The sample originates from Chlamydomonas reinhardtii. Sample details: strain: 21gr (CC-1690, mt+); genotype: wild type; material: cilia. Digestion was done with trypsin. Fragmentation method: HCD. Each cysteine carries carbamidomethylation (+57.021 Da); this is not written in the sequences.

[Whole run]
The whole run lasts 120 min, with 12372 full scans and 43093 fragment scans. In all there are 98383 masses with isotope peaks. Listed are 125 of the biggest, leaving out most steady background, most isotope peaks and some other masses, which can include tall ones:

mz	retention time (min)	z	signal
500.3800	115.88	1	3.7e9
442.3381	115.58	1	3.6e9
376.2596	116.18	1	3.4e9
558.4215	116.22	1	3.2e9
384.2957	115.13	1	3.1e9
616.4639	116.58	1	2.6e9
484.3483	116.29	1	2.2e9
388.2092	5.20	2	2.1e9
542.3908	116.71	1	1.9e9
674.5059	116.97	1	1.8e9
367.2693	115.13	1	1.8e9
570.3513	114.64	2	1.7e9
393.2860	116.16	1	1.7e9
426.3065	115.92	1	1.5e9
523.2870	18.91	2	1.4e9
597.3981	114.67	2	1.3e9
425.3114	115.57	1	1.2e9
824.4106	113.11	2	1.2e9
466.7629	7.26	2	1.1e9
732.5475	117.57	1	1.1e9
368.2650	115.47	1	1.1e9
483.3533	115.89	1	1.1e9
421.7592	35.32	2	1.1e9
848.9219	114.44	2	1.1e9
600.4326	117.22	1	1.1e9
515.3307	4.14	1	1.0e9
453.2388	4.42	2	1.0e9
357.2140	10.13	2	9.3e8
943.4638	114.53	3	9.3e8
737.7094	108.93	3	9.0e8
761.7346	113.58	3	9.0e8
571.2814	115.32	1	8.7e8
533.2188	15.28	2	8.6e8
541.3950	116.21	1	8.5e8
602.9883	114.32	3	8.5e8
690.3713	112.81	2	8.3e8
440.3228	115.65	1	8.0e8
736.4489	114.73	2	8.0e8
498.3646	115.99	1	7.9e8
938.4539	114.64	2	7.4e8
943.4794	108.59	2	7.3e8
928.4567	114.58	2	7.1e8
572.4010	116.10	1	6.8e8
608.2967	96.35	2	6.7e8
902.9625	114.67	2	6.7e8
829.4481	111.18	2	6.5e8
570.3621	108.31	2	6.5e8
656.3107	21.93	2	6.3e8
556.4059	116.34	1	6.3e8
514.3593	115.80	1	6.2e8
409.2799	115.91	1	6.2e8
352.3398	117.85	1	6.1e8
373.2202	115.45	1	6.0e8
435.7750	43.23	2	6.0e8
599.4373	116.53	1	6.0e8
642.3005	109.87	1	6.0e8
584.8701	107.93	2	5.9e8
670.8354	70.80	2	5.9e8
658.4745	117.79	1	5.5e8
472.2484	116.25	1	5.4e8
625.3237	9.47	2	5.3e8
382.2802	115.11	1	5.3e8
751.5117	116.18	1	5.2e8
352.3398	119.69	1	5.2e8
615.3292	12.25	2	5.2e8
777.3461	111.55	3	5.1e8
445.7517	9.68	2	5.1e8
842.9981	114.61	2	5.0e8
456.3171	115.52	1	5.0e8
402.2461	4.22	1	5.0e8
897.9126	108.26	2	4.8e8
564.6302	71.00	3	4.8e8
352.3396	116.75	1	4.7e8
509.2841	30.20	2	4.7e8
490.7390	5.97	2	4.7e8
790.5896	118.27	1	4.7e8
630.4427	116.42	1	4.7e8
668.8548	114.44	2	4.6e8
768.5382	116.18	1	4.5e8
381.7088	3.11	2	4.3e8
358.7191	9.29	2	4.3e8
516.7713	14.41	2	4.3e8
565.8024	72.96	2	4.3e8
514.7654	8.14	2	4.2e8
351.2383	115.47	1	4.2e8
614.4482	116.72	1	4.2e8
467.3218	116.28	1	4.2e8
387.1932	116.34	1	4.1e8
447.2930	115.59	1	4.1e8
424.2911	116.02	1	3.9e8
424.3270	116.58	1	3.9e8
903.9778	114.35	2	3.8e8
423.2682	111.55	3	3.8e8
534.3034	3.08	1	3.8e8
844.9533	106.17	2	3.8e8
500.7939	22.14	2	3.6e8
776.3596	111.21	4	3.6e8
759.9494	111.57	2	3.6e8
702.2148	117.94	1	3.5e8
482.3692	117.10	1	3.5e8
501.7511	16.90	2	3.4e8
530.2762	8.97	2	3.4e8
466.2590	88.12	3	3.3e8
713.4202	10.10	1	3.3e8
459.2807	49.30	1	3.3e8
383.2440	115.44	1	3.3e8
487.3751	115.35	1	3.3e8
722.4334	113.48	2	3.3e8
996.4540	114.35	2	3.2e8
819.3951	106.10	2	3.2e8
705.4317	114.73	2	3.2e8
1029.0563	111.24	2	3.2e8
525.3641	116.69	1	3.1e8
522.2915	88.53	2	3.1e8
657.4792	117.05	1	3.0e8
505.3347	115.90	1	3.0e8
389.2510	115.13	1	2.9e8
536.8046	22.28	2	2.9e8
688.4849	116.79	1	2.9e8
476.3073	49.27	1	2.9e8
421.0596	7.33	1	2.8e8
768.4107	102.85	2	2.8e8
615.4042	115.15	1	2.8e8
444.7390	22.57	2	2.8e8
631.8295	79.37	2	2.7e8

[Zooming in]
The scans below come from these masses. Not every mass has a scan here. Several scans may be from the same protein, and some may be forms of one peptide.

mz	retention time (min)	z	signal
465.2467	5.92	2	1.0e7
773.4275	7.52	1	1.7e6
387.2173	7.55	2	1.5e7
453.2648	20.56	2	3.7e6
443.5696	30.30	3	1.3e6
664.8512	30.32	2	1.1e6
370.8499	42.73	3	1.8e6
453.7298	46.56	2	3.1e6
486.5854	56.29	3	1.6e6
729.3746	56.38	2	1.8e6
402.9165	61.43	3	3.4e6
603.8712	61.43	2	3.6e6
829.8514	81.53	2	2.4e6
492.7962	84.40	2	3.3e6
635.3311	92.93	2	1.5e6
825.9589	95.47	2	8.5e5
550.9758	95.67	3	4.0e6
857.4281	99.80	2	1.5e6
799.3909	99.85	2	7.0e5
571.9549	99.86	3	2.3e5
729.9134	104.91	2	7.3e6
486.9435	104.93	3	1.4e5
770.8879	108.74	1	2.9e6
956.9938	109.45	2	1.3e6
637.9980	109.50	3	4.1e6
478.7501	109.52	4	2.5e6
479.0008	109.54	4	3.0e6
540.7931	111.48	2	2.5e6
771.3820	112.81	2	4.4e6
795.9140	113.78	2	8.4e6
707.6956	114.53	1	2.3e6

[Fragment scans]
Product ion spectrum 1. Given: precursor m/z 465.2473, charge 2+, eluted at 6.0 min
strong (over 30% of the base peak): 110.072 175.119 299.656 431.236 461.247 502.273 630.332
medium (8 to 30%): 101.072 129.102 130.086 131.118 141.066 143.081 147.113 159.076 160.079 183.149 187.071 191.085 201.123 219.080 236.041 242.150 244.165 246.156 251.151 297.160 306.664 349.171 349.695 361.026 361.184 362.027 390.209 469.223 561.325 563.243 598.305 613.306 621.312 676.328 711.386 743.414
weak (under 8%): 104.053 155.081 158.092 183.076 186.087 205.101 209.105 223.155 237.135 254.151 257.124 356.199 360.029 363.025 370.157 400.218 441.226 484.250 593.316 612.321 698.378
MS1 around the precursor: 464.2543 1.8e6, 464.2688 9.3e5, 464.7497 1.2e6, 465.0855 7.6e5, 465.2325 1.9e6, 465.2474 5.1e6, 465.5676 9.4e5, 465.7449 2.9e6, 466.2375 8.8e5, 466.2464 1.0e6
Putative peptide: ADIQAGQAR
ID confidence: 90%
Fragment matches:
101.07 → Q immonium
158.09 → y1-NH3
159.08 → a2
175.12 → y1
187.07 → b2
246.16 → y2
257.12 → internal QAG
431.24 → y4
502.27 → y5
613.31 → y6-NH3
630.33 → y6
743.41 → y7

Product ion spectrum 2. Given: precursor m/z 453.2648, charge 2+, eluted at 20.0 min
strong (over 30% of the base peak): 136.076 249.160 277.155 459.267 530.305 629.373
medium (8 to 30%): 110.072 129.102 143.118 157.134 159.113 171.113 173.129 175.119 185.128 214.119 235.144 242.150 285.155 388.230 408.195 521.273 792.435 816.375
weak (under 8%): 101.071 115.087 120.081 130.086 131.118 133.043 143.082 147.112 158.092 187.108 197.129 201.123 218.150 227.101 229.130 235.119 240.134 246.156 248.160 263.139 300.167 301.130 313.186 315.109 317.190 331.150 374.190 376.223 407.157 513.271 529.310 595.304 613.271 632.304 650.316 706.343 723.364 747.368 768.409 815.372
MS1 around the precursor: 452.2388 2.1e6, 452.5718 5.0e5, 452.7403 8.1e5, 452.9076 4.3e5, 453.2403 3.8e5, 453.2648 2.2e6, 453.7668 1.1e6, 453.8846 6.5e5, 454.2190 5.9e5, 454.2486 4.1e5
Putative peptide: IYVAAAAAR
ID confidence: 99%
Fragment matches:
115.09 → internal AA-CO
136.08 → Y immonium
143.08 → internal AA
143.12 → internal VA-CO
158.09 → y1-NH3
171.11 → internal VA
175.12 → y1
214.12 → internal AAA
229.13 → y2-NH3
235.14 → internal YV-CO
242.15 → internal VAA
246.16 → y2
249.16 → a2
263.14 → internal YV
277.16 → b2
285.16 → internal AAAA
300.17 → y3-NH3
313.19 → internal VAAA
317.19 → y3
376.22 → b3
388.23 → y4
459.27 → y5
530.31 → y6
629.37 → y7
792.44 → y8

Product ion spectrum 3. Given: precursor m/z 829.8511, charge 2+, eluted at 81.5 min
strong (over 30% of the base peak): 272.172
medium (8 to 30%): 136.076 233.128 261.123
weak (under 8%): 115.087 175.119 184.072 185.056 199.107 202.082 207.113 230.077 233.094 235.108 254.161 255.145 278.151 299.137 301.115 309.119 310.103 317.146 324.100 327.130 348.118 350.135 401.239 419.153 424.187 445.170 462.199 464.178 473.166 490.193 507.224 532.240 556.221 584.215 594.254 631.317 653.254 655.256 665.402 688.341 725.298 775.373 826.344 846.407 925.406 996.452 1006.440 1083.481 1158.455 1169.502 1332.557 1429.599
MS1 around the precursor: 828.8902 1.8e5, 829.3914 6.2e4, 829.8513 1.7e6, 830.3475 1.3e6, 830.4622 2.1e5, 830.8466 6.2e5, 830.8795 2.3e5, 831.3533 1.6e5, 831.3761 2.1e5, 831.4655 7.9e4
Putative peptide: NDPYYCASGPFDPR
ID confidence: 99%
Fragment matches:
136.08 → Y immonium
175.12 → y1
202.08 → a2
230.08 → b2
233.13 → internal PY-CO
254.16 → y2-H2O
255.15 → y2-NH3
261.12 → internal PY
272.17 → y2
299.14 → a3
309.12 → b3-H2O
310.10 → b3-NH3
324.10 → internal YC
327.13 → b3
424.19 → internal PYY
462.20 → a4
473.17 → b4-NH3
490.19 → b4
584.22 → internal PYYC
631.32 → y5
653.25 → b5
655.26 → internal PYYCA
688.34 → y6
775.37 → y7
846.41 → y8
1006.44 → y9
1169.50 → y10
1332.56 → y11

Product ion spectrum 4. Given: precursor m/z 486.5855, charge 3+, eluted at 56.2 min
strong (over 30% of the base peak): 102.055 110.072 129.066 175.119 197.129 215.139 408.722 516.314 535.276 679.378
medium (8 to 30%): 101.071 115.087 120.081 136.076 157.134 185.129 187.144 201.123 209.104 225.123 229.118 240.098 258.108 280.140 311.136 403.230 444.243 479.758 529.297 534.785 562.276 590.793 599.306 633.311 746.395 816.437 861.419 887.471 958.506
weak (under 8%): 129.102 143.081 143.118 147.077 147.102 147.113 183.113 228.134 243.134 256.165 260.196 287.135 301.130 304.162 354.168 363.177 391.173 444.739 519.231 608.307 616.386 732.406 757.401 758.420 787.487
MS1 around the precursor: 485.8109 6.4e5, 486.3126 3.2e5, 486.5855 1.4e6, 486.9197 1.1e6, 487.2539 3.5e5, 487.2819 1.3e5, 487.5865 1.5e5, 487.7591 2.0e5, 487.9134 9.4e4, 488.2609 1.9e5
Putative peptide: EIEQAAHYIVER
ID confidence: 99%
Fragment matches:
101.07 → Q immonium
102.06 → a1
110.07 → H immonium
115.09 → internal AA-CO
136.08 → Y immonium
143.08 → internal AA
175.12 → y1
201.12 → internal VE-CO
209.10 → internal AH
215.14 → a2
225.12 → b2-H2O
229.12 → internal VE
240.10 → internal EQ-H2O
243.13 → b2
258.11 → internal EQ
280.14 → internal AAH
287.14 → y2-NH3
301.13 → internal HY
304.16 → y2
354.17 → b3-H2O
403.23 → y3
408.72 → y6++
444.24 → y7++
479.76 → y8++
516.31 → y4
534.79 → y9-H2O++
535.28 → y9-NH3++
599.31 → y10-H2O++
608.31 → y10++
633.31 → b11-H2O++
679.38 → y5
816.44 → y6
887.47 → y7
958.51 → y8

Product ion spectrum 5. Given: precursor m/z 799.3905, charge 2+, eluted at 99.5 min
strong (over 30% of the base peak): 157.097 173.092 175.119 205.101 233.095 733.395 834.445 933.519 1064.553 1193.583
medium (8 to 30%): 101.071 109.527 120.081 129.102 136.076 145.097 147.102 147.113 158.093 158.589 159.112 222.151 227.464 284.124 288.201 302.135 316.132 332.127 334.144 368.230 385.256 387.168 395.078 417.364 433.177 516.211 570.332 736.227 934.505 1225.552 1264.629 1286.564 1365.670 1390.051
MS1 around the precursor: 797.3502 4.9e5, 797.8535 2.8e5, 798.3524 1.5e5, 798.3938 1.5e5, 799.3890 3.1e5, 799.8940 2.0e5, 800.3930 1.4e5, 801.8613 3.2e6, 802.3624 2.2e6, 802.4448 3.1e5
Putative peptide: TMTAEMVTYNAPLR
ID confidence: 99%
Fragment matches:
136.08 → Y immonium
145.10 → internal TA-CO
158.09 → y1-NH3
173.09 → internal TA
175.12 → y1
205.10 → a2
233.10 → b2
284.12 → internal TAE-H2O
288.20 → y2
302.14 → internal TAE
316.13 → b3-H2O
332.13 → internal AEM
334.14 → b3
368.23 → y3-NH3
385.26 → y3
387.17 → b4-H2O
433.18 → internal MTAE
516.21 → b5-H2O
570.33 → y5
733.40 → y6
834.45 → y7
933.52 → y8
1064.55 → y9
1193.58 → y10
1264.63 → y11
1365.67 → y12

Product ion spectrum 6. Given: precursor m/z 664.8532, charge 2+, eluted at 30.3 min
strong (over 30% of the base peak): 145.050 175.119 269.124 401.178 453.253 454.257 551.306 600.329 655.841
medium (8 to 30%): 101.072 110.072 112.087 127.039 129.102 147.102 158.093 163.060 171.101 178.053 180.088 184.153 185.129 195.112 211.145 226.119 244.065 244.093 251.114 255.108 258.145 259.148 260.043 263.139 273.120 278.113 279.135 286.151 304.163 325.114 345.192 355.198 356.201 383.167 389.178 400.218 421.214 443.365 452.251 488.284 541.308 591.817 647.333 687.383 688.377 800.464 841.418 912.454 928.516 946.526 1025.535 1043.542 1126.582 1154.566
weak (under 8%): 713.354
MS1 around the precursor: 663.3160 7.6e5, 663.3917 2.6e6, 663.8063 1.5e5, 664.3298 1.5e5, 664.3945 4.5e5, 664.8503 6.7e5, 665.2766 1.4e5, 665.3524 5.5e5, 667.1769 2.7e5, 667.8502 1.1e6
Putative peptide: ERDQLAQALER
ID confidence: 99%
Fragment matches:
101.07 → Q immonium
112.09 → R-NH3 immonium
158.09 → y1-NH3
175.12 → y1
185.13 → internal LA
244.09 → internal DQ
269.12 → b2-NH3
286.15 → b2
304.16 → y2
383.17 → b3-H2O
400.22 → y3-NH3
401.18 → b3
421.21 → b7++
488.28 → y4
591.82 → y10-NH3++
600.33 → y10++
655.84 → p-H2O++
687.38 → y6
713.35 → b6
800.46 → y7
841.42 → b7
912.45 → b8
928.52 → y8
1025.54 → b9
1043.54 → y9
1126.58 → a10
1154.57 → b10

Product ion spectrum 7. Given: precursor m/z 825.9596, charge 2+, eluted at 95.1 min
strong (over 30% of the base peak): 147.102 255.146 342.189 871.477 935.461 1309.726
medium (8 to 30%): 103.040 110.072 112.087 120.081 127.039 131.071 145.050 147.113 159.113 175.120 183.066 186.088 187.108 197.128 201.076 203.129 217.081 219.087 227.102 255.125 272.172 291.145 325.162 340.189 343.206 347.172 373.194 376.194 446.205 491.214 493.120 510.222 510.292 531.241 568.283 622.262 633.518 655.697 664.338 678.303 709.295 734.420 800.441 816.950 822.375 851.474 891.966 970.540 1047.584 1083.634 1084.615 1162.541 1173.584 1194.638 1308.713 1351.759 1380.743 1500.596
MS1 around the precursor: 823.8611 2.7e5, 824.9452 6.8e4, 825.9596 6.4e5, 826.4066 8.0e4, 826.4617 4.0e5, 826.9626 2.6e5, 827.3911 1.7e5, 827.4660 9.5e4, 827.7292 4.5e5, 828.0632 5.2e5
Putative peptide: ANRPELVAPVFNAPR
ID confidence: 99%
Fragment matches:
112.09 → R-NH3 immonium
120.08 → F immonium
175.12 → y1
186.09 → b2
197.13 → internal PV
227.10 → internal PE
255.15 → y2-NH3
272.17 → y2
325.16 → b3-NH3
340.19 → internal PEL
342.19 → b3
343.21 → y3
510.29 → internal PELVA
568.28 → b5
664.34 → b6-NH3
800.44 → y7
816.95 → p-H2O++
851.47 → b8
871.48 → y8
970.54 → y9
1047.58 → b10
1083.63 → y10
1308.71 → b12
1309.73 → y12

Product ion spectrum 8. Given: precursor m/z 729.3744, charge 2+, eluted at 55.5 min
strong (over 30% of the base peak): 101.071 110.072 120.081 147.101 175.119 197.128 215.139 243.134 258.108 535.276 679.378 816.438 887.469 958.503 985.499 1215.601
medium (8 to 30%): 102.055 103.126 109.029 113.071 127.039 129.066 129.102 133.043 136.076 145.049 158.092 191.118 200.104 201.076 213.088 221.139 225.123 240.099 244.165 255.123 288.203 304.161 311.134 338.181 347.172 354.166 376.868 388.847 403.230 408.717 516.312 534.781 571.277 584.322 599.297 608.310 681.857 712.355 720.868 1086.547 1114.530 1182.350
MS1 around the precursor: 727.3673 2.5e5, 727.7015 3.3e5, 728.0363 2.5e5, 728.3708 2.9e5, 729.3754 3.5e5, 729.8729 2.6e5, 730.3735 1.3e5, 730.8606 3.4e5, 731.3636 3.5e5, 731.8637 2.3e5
The same neutral mass as scan 4, at another charge. Recurring here: that scan's y3, y4, y5, y6, y6++, y7, y8 and y10++.
Putative peptide: EIEQAAHYIVER
ID confidence: 99%
Fragment matches:
101.07 → Q immonium
102.06 → a1
110.07 → H immonium
136.08 → Y immonium
158.09 → y1-NH3
175.12 → y1
200.10 → internal QA
215.14 → a2
225.12 → b2-H2O
240.10 → internal EQ-H2O
243.13 → b2
258.11 → internal EQ
304.16 → y2
354.17 → b3-H2O
403.23 → y3
408.72 → y6++
516.31 → y4
534.78 → y9-H2O++
535.28 → y9-NH3++
571.28 → b5
599.30 → y10-H2O++
608.31 → y10++
679.38 → y5
720.87 → p-NH3++
816.44 → y6
887.47 → y7
958.50 → y8
1215.60 → y10

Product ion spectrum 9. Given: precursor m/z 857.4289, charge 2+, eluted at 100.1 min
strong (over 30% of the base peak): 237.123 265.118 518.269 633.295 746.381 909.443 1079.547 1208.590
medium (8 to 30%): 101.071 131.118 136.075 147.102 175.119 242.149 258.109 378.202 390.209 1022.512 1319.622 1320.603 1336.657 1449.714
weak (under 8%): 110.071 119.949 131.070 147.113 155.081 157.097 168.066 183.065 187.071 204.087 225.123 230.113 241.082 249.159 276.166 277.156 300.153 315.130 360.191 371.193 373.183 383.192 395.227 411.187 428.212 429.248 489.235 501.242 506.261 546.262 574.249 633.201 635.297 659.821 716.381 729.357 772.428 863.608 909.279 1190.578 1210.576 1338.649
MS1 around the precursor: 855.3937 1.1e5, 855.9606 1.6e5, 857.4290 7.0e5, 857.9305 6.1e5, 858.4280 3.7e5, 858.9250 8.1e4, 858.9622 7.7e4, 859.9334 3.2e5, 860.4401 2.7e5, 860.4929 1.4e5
Putative peptide: TYLQEGLYLDQNTR
ID confidence: 99%
Fragment matches:
101.07 → Q immonium
136.08 → Y immonium
175.12 → y1
187.07 → internal EG
230.11 → internal QE-CO
237.12 → a2
242.15 → internal LQ
249.16 → internal YL-CO
258.11 → internal QE
265.12 → b2
276.17 → y2
277.16 → internal YL
300.15 → internal EGL
315.13 → internal QEG
360.19 → b3-H2O
371.19 → internal LQE
373.18 → y3-NH3
378.20 → b3
390.21 → y3
428.21 → internal LQEG
489.24 → b4-NH3
501.24 → y4-NH3
506.26 → b4
518.27 → y4
633.30 → y5
635.30 → b5
659.82 → y11-H2O++
729.36 → y6-NH3
746.38 → y6
909.44 → y7
1079.55 → y9
1190.58 → y10-H2O
1208.59 → y10
1319.62 → y11-NH3
1336.66 → y11

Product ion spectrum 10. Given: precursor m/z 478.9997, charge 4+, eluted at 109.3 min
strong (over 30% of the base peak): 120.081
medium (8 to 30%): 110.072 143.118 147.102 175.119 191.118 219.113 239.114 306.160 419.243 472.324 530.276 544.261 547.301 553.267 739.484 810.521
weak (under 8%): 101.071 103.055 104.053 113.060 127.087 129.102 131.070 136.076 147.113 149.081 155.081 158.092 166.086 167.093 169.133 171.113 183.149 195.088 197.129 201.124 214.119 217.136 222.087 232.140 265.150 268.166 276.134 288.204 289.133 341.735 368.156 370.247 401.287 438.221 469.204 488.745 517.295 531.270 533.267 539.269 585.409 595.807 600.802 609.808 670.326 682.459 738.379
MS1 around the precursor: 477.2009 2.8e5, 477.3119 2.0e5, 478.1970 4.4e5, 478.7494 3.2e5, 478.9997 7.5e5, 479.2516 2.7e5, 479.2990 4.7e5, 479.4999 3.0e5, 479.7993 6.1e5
Putative peptide: THETVGIHTELFQLMR at M+1
ID confidence: 99%
Fragment matches:
101.07 → Q immonium
104.05 → M immonium
110.07 → H immonium
120.08 → F immonium
143.12 → internal GI-CO
158.09 → y1-NH3
171.11 → internal GI
175.12 → y1
201.12 → internal TV
239.11 → b2
276.13 → internal FQ
289.13 → y2-NH3
306.16 → y2
368.16 → b3
419.24 → y3
438.22 → b8++
469.20 → b4
488.75 → b9++
530.28 → y4-NH3
544.26 → b10-H2O++
547.30 → y4
553.27 → b10++
600.80 → b11-H2O++
609.81 → b11++
738.38 → b7

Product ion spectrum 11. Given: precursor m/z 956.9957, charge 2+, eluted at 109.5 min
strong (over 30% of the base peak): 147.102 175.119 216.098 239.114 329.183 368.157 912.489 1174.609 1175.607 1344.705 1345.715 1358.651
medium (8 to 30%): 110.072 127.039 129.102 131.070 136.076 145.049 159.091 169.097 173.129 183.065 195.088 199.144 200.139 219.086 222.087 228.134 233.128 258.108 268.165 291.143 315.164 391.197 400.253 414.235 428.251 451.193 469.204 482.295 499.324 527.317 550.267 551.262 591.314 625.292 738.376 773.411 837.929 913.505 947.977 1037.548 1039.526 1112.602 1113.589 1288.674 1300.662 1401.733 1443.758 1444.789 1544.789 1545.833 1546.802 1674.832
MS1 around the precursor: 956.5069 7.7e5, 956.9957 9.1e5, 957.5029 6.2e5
Putative peptide: THETVGIHTELFQLMR at M+1
ID confidence: 95%
Fragment matches:
110.07 → H immonium
175.12 → y1
239.11 → b2
368.16 → b3
451.19 → b4-H2O
469.20 → b4
550.27 → b5-H2O
625.29 → b6
738.38 → b7
947.98 → p-NH3++
1037.55 → y8
1174.61 → y9
1175.61 → y9 iso1
1344.71 → y11
1345.72 → y11 iso1
1443.76 → y12

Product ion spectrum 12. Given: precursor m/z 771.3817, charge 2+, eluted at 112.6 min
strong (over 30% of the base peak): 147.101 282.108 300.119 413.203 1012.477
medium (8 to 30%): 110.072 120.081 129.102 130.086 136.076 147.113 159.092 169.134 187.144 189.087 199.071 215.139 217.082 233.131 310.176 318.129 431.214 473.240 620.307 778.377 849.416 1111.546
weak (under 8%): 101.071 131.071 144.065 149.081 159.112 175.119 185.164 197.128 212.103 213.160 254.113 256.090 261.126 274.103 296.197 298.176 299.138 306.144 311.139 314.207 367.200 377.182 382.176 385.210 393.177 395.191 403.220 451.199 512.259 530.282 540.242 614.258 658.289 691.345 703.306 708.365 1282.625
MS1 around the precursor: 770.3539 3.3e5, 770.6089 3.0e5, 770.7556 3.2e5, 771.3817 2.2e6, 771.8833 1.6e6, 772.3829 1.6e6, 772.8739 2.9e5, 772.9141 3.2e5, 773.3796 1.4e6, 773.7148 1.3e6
Putative peptide: DTTLVYASAFYYK
ID confidence: 99%
Fragment matches:
120.08 → F immonium
129.10 → y1-H2O
130.09 → y1-NH3
136.08 → Y immonium
147.11 → y1
185.16 → internal LV-CO
187.14 → internal TL-CO
189.09 → a2
197.13 → internal TL-H2O
199.07 → b2-H2O
213.16 → internal LV
215.14 → internal TL
217.08 → b2
296.20 → internal TLV-H2O
300.12 → b3-H2O
306.14 → internal SAF
310.18 → y2
311.14 → internal FY
314.21 → internal TLV
318.13 → b3
377.18 → internal ASAF
382.18 → internal AFY
393.18 → internal YASA
403.22 → a4
413.20 → b4-H2O
431.21 → b4
473.24 → y3
530.28 → b5
620.31 → y4
691.35 → y5
778.38 → y6
849.42 → y7
1012.48 → y8
1111.55 → y9

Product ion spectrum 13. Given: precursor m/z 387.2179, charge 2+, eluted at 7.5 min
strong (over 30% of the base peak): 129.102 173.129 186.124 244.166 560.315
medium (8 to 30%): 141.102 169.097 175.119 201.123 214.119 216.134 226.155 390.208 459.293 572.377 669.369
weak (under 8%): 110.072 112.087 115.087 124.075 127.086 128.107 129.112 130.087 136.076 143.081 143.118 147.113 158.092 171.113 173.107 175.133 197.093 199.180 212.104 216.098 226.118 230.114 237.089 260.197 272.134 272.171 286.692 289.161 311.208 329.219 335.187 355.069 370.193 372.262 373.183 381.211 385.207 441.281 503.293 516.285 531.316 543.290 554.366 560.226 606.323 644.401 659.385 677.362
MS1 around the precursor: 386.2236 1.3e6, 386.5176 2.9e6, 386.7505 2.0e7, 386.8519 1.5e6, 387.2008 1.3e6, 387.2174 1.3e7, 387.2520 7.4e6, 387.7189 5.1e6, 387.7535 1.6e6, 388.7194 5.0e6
Putative peptide: NVGLTNR
ID confidence: 99%
Fragment matches:
112.09 → R-NH3 immonium
129.11 → R immonium
158.09 → y1-NH3
175.12 → y1
186.12 → a2
197.09 → b2-NH3
214.12 → b2
272.13 → y2-NH3
289.16 → y2
373.18 → y3-NH3
390.21 → y3
503.29 → y4
543.29 → y5-NH3
560.32 → y5
659.39 → y6

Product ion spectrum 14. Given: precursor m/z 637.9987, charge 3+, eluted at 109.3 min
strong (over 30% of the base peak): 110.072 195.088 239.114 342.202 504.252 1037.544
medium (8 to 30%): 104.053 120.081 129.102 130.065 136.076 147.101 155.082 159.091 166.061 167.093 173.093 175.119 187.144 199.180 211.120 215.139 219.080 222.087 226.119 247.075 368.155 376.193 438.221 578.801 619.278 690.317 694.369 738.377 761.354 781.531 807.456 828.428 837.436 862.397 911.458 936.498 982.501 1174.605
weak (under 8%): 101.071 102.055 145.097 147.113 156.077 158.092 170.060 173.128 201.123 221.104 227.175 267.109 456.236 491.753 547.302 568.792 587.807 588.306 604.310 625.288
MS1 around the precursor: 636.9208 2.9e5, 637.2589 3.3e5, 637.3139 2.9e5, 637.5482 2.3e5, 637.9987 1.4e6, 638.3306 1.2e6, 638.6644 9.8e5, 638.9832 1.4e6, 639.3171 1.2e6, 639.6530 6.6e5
Putative peptide: THETVGIHTELFQLMR
ID confidence: 99%
Fragment matches:
101.07 → Q immonium
102.06 → E immonium
104.05 → M immonium
110.07 → H immonium
120.08 → F immonium
158.09 → y1-NH3
173.13 → internal TV-CO
175.12 → y1
201.12 → internal TV
211.12 → a2
221.10 → b2-H2O
239.11 → b2
267.11 → internal HE
368.16 → b3
438.22 → b8++
547.30 → y4
578.80 → y9-H2O++
587.81 → y9++
588.31 → y9++ iso1
604.31 → y15+++
625.29 → b6
694.37 → y5
738.38 → b7
807.46 → y6
828.43 → y14-H2O++
837.44 → y14++
936.50 → y7
1037.54 → y8
1174.61 → y9

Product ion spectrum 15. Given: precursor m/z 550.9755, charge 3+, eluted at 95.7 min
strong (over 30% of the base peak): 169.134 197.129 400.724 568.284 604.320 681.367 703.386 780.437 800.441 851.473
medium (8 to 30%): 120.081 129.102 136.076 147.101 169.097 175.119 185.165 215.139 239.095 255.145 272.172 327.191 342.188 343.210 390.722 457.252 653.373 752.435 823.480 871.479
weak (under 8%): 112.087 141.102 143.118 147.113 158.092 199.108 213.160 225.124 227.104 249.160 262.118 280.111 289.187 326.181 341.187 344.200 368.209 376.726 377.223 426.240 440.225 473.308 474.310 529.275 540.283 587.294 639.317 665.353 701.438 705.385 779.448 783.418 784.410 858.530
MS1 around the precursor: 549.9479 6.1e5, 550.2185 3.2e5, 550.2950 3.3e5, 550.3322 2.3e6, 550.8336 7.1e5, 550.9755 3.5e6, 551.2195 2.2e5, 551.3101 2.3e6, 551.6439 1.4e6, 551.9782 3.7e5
The same neutral mass as scan 7, in a different charge state. The peaks in common include scan 7's b3, b5, b8, y1, y2, y3, y7 and y8.
Putative peptide: ANRPELVAPVFNAPR
ID confidence: 99%
Fragment matches:
112.09 → R-NH3 immonium
120.08 → F immonium
141.10 → internal AP-CO
158.09 → a2
169.10 → internal AP
169.13 → internal PV-CO
175.12 → y1
185.17 → internal LV-CO
197.13 → internal PV
199.11 → internal PE-CO
213.16 → internal LV
227.10 → internal PE
255.15 → y2-NH3
262.12 → internal FN
272.17 → y2
326.18 → y3-NH3
341.19 → b6++
342.19 → b3
343.21 → y3
390.72 → b7++
400.72 → y7++
426.24 → b8++
440.23 → y4-NH3
457.25 → y4
529.28 → internal PVFNA
568.28 → b5
587.29 → y5-NH3
604.32 → y5
653.37 → a6
681.37 → b6
703.39 → y6
780.44 → b7
783.42 → y7-NH3
800.44 → y7
823.48 → a8
851.47 → b8
871.48 → y8

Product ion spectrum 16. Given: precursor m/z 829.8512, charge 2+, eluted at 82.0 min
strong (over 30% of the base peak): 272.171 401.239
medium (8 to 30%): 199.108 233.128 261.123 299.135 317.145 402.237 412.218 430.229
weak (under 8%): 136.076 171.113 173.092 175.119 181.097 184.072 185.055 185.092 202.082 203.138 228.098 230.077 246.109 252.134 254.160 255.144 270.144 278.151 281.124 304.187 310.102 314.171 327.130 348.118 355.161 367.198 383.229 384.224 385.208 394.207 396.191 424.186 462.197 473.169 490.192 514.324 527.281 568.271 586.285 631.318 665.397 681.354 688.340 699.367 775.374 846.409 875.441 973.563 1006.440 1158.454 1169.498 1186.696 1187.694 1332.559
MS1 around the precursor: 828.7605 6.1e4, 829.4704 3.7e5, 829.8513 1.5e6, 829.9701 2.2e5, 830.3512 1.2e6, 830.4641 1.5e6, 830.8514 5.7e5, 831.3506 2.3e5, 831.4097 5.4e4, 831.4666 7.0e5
Same precursor as scan 3. Shared peaks include that scan's y2, y5, y6, y7, y8, y9, y10 and y11.
Putative peptide: NDPYYCASGPFDPR
ID confidence: 99%
Fragment matches:
136.08 → Y immonium
175.12 → y1
202.08 → a2
230.08 → b2
233.13 → internal PY-CO
254.16 → y2-H2O
255.14 → y2-NH3
261.12 → internal PY
272.17 → y2
299.14 → a3
310.10 → b3-NH3
327.13 → b3
424.19 → internal PYY
462.20 → a4
473.17 → b4-NH3
490.19 → b4
631.32 → y5
688.34 → y6
775.37 → y7
846.41 → y8
1006.44 → y9
1169.50 → y10
1332.56 → y11

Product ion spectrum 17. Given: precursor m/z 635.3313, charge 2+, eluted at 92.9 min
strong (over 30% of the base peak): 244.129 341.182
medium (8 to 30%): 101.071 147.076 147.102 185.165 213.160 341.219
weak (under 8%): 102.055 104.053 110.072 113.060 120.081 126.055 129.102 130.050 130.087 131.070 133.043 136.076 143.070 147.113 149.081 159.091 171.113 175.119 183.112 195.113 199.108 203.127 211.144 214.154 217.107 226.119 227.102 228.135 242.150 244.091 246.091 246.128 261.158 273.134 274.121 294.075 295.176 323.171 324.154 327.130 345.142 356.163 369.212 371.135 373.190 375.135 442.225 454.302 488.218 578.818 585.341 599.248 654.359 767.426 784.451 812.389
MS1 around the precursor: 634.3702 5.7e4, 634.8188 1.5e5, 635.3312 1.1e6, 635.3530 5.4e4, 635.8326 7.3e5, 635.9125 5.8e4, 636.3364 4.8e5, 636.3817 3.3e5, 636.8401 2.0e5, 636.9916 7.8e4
Putative peptide: LVQLMNETPPQ
ID confidence: 99%
Fragment matches:
101.07 → Q immonium
102.06 → E immonium
104.05 → M immonium
130.05 → y1-NH3
147.08 → y1
171.11 → internal TP-CO
185.17 → a2
195.11 → internal PP
199.11 → internal TP
213.16 → b2
214.15 → internal QL-CO
226.12 → y2-H2O
227.10 → y2-NH3
228.14 → internal VQ
242.15 → internal QL
244.09 → internal NE
244.13 → y2
246.09 → internal MN
323.17 → y3-H2O
324.15 → y3-NH3
327.13 → internal NET-H2O
341.18 → y3
341.22 → b3
345.14 → internal NET
373.19 → internal QLM
375.14 → internal MNE
442.23 → y4
454.30 → b4
488.22 → internal LMNE
585.34 → b5

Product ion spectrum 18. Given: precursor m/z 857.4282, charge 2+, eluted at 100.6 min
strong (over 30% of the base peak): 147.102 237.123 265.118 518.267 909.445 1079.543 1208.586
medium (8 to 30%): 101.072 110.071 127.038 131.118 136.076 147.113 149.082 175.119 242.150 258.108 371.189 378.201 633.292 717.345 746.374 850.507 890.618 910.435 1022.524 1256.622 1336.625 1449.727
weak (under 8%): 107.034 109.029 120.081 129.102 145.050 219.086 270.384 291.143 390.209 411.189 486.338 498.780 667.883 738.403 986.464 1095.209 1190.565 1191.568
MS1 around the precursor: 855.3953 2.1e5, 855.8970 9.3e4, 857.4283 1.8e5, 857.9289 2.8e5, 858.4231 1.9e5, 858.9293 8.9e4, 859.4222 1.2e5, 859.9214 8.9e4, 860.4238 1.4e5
Same precursor as scan 9. The peaks in common include that scan's y1, y3, y4, y5, y6, y7, y9 and y10.
Putative peptide: TYLQEGLYLDQNTR
ID confidence: 99%
Fragment matches:
101.07 → Q immonium
136.08 → Y immonium
175.12 → y1
237.12 → a2
242.15 → internal LQ
258.11 → internal QE
265.12 → b2
371.19 → internal LQE
378.20 → b3
390.21 → y3
518.27 → y4
633.29 → y5
746.37 → y6
909.45 → y7
1022.52 → y8
1079.54 → y9
1190.57 → y10-H2O
1191.57 → y10-NH3
1208.59 → y10
1449.73 → y12

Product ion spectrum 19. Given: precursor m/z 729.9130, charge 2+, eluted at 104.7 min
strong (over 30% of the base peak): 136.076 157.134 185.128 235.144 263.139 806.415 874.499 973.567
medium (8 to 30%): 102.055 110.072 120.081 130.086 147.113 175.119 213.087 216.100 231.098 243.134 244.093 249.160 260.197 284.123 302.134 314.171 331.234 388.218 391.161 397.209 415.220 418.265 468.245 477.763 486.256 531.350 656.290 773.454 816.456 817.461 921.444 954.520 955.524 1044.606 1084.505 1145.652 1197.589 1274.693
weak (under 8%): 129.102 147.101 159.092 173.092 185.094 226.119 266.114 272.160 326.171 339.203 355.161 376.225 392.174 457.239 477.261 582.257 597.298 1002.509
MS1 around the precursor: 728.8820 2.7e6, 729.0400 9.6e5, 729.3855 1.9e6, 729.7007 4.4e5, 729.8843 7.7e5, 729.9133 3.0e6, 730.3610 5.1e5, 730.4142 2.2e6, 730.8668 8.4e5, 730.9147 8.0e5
Putative peptide: ALETAVTNQLSAIK
ID confidence: 99%
Fragment matches:
102.06 → E immonium
129.10 → y1-H2O
130.09 → y1-NH3
147.11 → y1
157.13 → a2
173.09 → internal TA
185.13 → b2
213.09 → internal ET-H2O
216.10 → internal TN
231.10 → internal ET
243.13 → internal LE
260.20 → y2
272.16 → internal TAV
284.12 → internal ETA-H2O
302.13 → internal ETA
314.17 → b3
331.23 → y3
397.21 → b4-H2O
415.22 → b4
418.27 → y4
457.24 → internal TNQL
468.25 → b5-H2O
486.26 → b5
531.35 → y5
773.45 → y7
874.50 → y8
973.57 → y9
1044.61 → y10
1145.65 → y11
1274.69 → y12

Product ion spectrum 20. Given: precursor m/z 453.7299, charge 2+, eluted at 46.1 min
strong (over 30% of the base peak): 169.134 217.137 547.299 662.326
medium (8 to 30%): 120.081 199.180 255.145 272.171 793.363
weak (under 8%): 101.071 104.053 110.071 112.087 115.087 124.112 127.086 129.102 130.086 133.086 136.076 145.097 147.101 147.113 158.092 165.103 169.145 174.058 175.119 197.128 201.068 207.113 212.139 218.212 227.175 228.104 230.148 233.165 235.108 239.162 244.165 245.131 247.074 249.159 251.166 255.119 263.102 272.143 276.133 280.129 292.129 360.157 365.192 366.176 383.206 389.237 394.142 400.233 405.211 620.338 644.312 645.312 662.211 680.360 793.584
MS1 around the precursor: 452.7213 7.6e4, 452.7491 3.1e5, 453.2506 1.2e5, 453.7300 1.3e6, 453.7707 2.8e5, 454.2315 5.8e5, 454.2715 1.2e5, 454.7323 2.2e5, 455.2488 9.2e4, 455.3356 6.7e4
Putative peptide: LMDFQPR
ID confidence: 99%
Fragment matches:
101.07 → Q immonium
104.05 → M immonium
112.09 → R-NH3 immonium
120.08 → F immonium
158.09 → y1-NH3
175.12 → y1
217.14 → a2
235.11 → internal DF-CO
245.13 → b2
247.07 → internal MD
255.15 → y2-NH3
263.10 → internal DF
272.17 → y2
276.13 → internal FQ
360.16 → b3
383.21 → y3-NH3
394.14 → internal MDF
400.23 → y3
547.30 → y4
644.31 → y5-H2O
662.33 → y5
793.36 → y6

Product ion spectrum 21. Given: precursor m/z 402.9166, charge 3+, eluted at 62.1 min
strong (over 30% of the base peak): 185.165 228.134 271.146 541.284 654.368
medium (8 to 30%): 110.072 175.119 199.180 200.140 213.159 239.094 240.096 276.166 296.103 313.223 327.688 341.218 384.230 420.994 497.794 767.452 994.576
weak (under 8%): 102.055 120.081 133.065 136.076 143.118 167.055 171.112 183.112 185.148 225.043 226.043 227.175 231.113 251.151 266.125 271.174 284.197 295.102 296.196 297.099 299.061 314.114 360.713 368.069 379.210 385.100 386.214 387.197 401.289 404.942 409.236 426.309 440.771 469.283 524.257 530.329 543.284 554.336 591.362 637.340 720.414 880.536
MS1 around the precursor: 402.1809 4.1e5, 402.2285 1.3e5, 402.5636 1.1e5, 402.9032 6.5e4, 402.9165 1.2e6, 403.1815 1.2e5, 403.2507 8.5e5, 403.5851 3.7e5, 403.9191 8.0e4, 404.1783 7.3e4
Putative peptide: VIGGLLLHQTR
ID confidence: 99%
Fragment matches:
110.07 → H immonium
143.12 → internal IG-CO
171.11 → internal IG
175.12 → y1
185.17 → a2
199.18 → internal LL-CO
213.16 → b2
227.18 → internal LL
228.13 → internal IGG
251.15 → internal LH
266.13 → internal HQ
271.15 → y4++
276.17 → y2
284.20 → internal GLL
327.69 → y5++
341.22 → internal IGGL
379.21 → internal LHQ
384.23 → y6++
386.21 → y3-H2O
387.20 → y3-NH3
440.77 → y7++
469.28 → y8++
497.79 → y9++
524.26 → y4-NH3
541.28 → y4
554.34 → y10++
637.34 → y5-NH3
654.37 → y5
767.45 → y6
880.54 → y7
994.58 → y9

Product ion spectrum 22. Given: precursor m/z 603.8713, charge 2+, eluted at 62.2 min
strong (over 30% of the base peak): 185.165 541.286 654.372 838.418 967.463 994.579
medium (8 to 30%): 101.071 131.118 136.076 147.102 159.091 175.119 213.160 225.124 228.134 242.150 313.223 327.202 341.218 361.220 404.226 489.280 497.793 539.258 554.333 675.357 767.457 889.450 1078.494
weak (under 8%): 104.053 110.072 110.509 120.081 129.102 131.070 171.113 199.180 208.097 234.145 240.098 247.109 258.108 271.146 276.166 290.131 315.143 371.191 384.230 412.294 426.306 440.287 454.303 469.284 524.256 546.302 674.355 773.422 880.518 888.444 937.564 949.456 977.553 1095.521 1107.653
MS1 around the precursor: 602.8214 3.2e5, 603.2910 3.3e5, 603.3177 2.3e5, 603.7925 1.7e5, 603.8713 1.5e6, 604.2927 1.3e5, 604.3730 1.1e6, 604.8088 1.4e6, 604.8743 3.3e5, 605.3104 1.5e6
The same neutral mass as scan 21, in a different charge state and at about the same time. The peaks in common include that scan's y4, y5, y6, y6++, y8++, y9, y9++ and y10++.
Putative peptide: VIGGLLLHQTR
ID confidence: 99%
Fragment matches:
101.07 → Q immonium
110.07 → H immonium
171.11 → internal IG
175.12 → y1
185.17 → a2
213.16 → b2
228.13 → internal IGG
276.17 → y2
327.20 → b4
341.22 → internal IGGL
384.23 → y6++
404.23 → y3
412.29 → a5
440.29 → b5
469.28 → y8++
489.28 → y9-NH3++
497.79 → y9++
524.26 → y4-NH3
541.29 → y4
554.33 → y10++
654.37 → y5
767.46 → y6
937.56 → y8
977.55 → y9-NH3
994.58 → y9
1107.65 → y10
Looks chimeric with: IQEYWQSVR (2+, m/z 604.81): b2 242.15, y3 361.22, b3 371.19, y5 675.36, y6 838.42, y7 967.46, y8 1095.52

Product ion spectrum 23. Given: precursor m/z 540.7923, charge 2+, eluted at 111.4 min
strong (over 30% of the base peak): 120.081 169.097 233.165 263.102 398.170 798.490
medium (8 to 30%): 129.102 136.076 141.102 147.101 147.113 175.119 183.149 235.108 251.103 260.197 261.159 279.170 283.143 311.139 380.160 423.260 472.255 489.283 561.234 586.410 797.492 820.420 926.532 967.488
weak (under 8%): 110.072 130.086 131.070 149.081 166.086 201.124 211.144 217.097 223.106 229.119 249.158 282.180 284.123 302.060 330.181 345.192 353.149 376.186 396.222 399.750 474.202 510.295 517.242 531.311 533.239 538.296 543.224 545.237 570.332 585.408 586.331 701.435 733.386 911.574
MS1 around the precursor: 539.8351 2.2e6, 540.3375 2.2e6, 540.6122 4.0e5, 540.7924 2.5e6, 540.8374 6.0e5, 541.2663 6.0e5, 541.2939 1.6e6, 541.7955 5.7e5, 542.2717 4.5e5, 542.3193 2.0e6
Putative peptide: IFSYFYIK
ID confidence: 99%
Fragment matches:
120.08 → F immonium
129.10 → y1-H2O
130.09 → y1-NH3
136.08 → Y immonium
147.11 → y1
233.17 → a2
260.20 → y2
261.16 → b2
330.18 → b3-H2O
380.16 → internal FSY-H2O
398.17 → internal FSY
423.26 → y3
474.20 → internal YFY
545.24 → internal FSYF
561.23 → internal SYFY
570.33 → y4
733.39 → y5
820.42 → y6
967.49 → y7

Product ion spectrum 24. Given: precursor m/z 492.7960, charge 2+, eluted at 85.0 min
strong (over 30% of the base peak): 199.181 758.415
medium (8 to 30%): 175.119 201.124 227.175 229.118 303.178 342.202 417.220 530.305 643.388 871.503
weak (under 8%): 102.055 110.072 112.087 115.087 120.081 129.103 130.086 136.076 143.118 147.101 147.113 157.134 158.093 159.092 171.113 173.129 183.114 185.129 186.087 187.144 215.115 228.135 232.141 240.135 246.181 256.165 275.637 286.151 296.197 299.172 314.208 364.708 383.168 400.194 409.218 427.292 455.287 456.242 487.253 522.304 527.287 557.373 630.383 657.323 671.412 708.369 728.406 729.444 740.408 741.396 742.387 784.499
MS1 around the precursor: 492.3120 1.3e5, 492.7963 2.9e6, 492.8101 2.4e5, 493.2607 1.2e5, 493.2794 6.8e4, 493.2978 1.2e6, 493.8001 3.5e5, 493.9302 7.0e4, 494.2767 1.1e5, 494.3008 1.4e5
Putative peptide: LIDLINAGR
ID confidence: 99%
Fragment matches:
112.09 → R-NH3 immonium
158.09 → y1-NH3
175.12 → y1
186.09 → internal NA
199.18 → a2
201.12 → internal ID-CO
215.12 → y2-NH3
227.18 → b2
228.14 → internal IN
229.12 → internal ID
232.14 → y2
286.15 → y3-NH3
299.17 → internal INA
303.18 → y3
314.21 → a3
342.20 → b3
400.19 → y4-NH3
417.22 → y4
427.29 → a4
455.29 → b4
456.24 → internal DLIN
530.31 → y5
643.39 → y6
740.41 → y7-H2O
741.40 → y7-NH3
758.42 → y7
871.50 → y8

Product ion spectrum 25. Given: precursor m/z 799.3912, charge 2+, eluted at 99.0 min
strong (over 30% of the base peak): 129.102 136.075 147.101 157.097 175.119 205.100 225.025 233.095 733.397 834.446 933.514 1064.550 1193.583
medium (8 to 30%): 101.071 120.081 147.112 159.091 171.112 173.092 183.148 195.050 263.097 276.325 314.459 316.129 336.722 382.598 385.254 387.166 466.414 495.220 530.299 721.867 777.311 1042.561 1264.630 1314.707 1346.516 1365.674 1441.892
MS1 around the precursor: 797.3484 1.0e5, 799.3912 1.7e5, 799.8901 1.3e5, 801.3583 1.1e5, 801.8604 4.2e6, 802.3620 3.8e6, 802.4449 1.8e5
The same precursor as scan 5. The peaks in common include that scan's y3, y6, y7, y8, y9, y10, y11 and y12.
Putative peptide: TMTAEMVTYNAPLR
ID confidence: 99%
Fragment matches:
136.08 → Y immonium
173.09 → internal TA
175.12 → y1
205.10 → a2
233.10 → b2
316.13 → b3-H2O
385.25 → y3
387.17 → b4-H2O
733.40 → y6
834.45 → y7
933.51 → y8
1064.55 → y9
1193.58 → y10
1264.63 → y11
1365.67 → y12

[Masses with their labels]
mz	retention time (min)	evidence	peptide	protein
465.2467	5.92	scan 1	ADIQAGQAR	Polycystin cation channel PKD1/PKD2 domain-containing protein (A0A2K3CPX6)
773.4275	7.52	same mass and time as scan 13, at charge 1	NVGLTNR	Polycystin cation channel PKD1/PKD2 domain-containing protein (A0A2K3CPX6)
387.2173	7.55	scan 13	NVGLTNR	Polycystin cation channel PKD1/PKD2 domain-containing protein (A0A2K3CPX6)
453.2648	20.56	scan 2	IYVAAAAAR	Polycystin cation channel PKD1/PKD2 domain-containing protein (A0A2K3CPX6)
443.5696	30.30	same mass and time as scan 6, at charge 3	ERDQLAQALER	Polycystin cation channel PKD1/PKD2 domain-containing protein (A0A2K3CPX6)
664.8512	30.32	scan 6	ERDQLAQALER	Polycystin cation channel PKD1/PKD2 domain-containing protein (A0A2K3CPX6)
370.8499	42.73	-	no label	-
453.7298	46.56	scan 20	LMDFQPR	Polycystin cation channel PKD1/PKD2 domain-containing protein (A0A2K3CPX6)
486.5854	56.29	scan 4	EIEQAAHYIVER	Polycystin cation channel PKD1/PKD2 domain-containing protein (A0A2K3CPX6)
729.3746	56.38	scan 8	EIEQAAHYIVER	Polycystin cation channel PKD1/PKD2 domain-containing protein (A0A2K3CPX6)
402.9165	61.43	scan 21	VIGGLLLHQTR	Polycystin cation channel PKD1/PKD2 domain-containing protein (A0A2K3CPX6)
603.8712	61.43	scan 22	VIGGLLLHQTR	Polycystin cation channel PKD1/PKD2 domain-containing protein (A0A2K3CPX6)
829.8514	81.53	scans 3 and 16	NDPYYCASGPFDPR	Polycystin cation channel PKD1/PKD2 domain-containing protein (A0A2K3CPX6)
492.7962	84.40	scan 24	LIDLINAGR	Polycystin cation channel PKD1/PKD2 domain-containing protein (A0A2K3CPX6)
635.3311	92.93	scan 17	LVQLMNETPPQ	Polycystin cation channel PKD1/PKD2 domain-containing protein (A0A2K3CPX6)
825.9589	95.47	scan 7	ANRPELVAPVFNAPR	Polycystin cation channel PKD1/PKD2 domain-containing protein (A0A2K3CPX6)
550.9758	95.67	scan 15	ANRPELVAPVFNAPR	Polycystin cation channel PKD1/PKD2 domain-containing protein (A0A2K3CPX6)
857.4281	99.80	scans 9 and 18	TYLQEGLYLDQNTR	Polycystin cation channel PKD1/PKD2 domain-containing protein (A0A2K3CPX6)
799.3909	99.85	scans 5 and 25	TMTAEMVTYNAPLR	Polycystin cation channel PKD1/PKD2 domain-containing protein (A0A2K3CPX6)
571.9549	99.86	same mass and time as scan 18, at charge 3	TYLQEGLYLDQNTR	Polycystin cation channel PKD1/PKD2 domain-containing protein (A0A2K3CPX6)
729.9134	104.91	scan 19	ALETAVTNQLSAIK	Polycystin cation channel PKD1/PKD2 domain-containing protein (A0A2K3CPX6)
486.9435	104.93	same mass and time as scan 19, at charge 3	ALETAVTNQLSAIK	Polycystin cation channel PKD1/PKD2 domain-containing protein (A0A2K3CPX6)
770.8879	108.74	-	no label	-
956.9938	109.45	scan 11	THETVGIHTELFQLMR at M+1	Polycystin cation channel PKD1/PKD2 domain-containing protein (A0A2K3CPX6)
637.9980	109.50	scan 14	THETVGIHTELFQLMR	Polycystin cation channel PKD1/PKD2 domain-containing protein (A0A2K3CPX6)
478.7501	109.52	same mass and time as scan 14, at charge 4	THETVGIHTELFQLMR	Polycystin cation channel PKD1/PKD2 domain-containing protein (A0A2K3CPX6)
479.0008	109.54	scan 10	THETVGIHTELFQLMR at M+1	Polycystin cation channel PKD1/PKD2 domain-containing protein (A0A2K3CPX6)
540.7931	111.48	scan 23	IFSYFYIK	Polycystin cation channel PKD1/PKD2 domain-containing protein (A0A2K3CPX6)
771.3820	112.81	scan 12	DTTLVYASAFYYK	Polycystin cation channel PKD1/PKD2 domain-containing protein (A0A2K3CPX6)
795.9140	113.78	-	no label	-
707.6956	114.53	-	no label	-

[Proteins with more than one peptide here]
- Scans 1, 2, 3, 4, 5, 6, 7, 8, 9, 10, 11, 12, 13, 14, 15, 16, 17, 18, 19, 20, 21, 22, 23, 24 and 25: 17 peptides of Polycystin cation channel PKD1/PKD2 domain-containing protein (CHLRE_17g715300v5, A0A2K3CPX6). These scans cover residues 248-269, 367-380, 480-494, 821-838, 880-893, 958-975, 1099-1134, 1300-1306, 1419-1434, 1537-1548, 1595-1605 and 1634-1644 of its 1644 residues.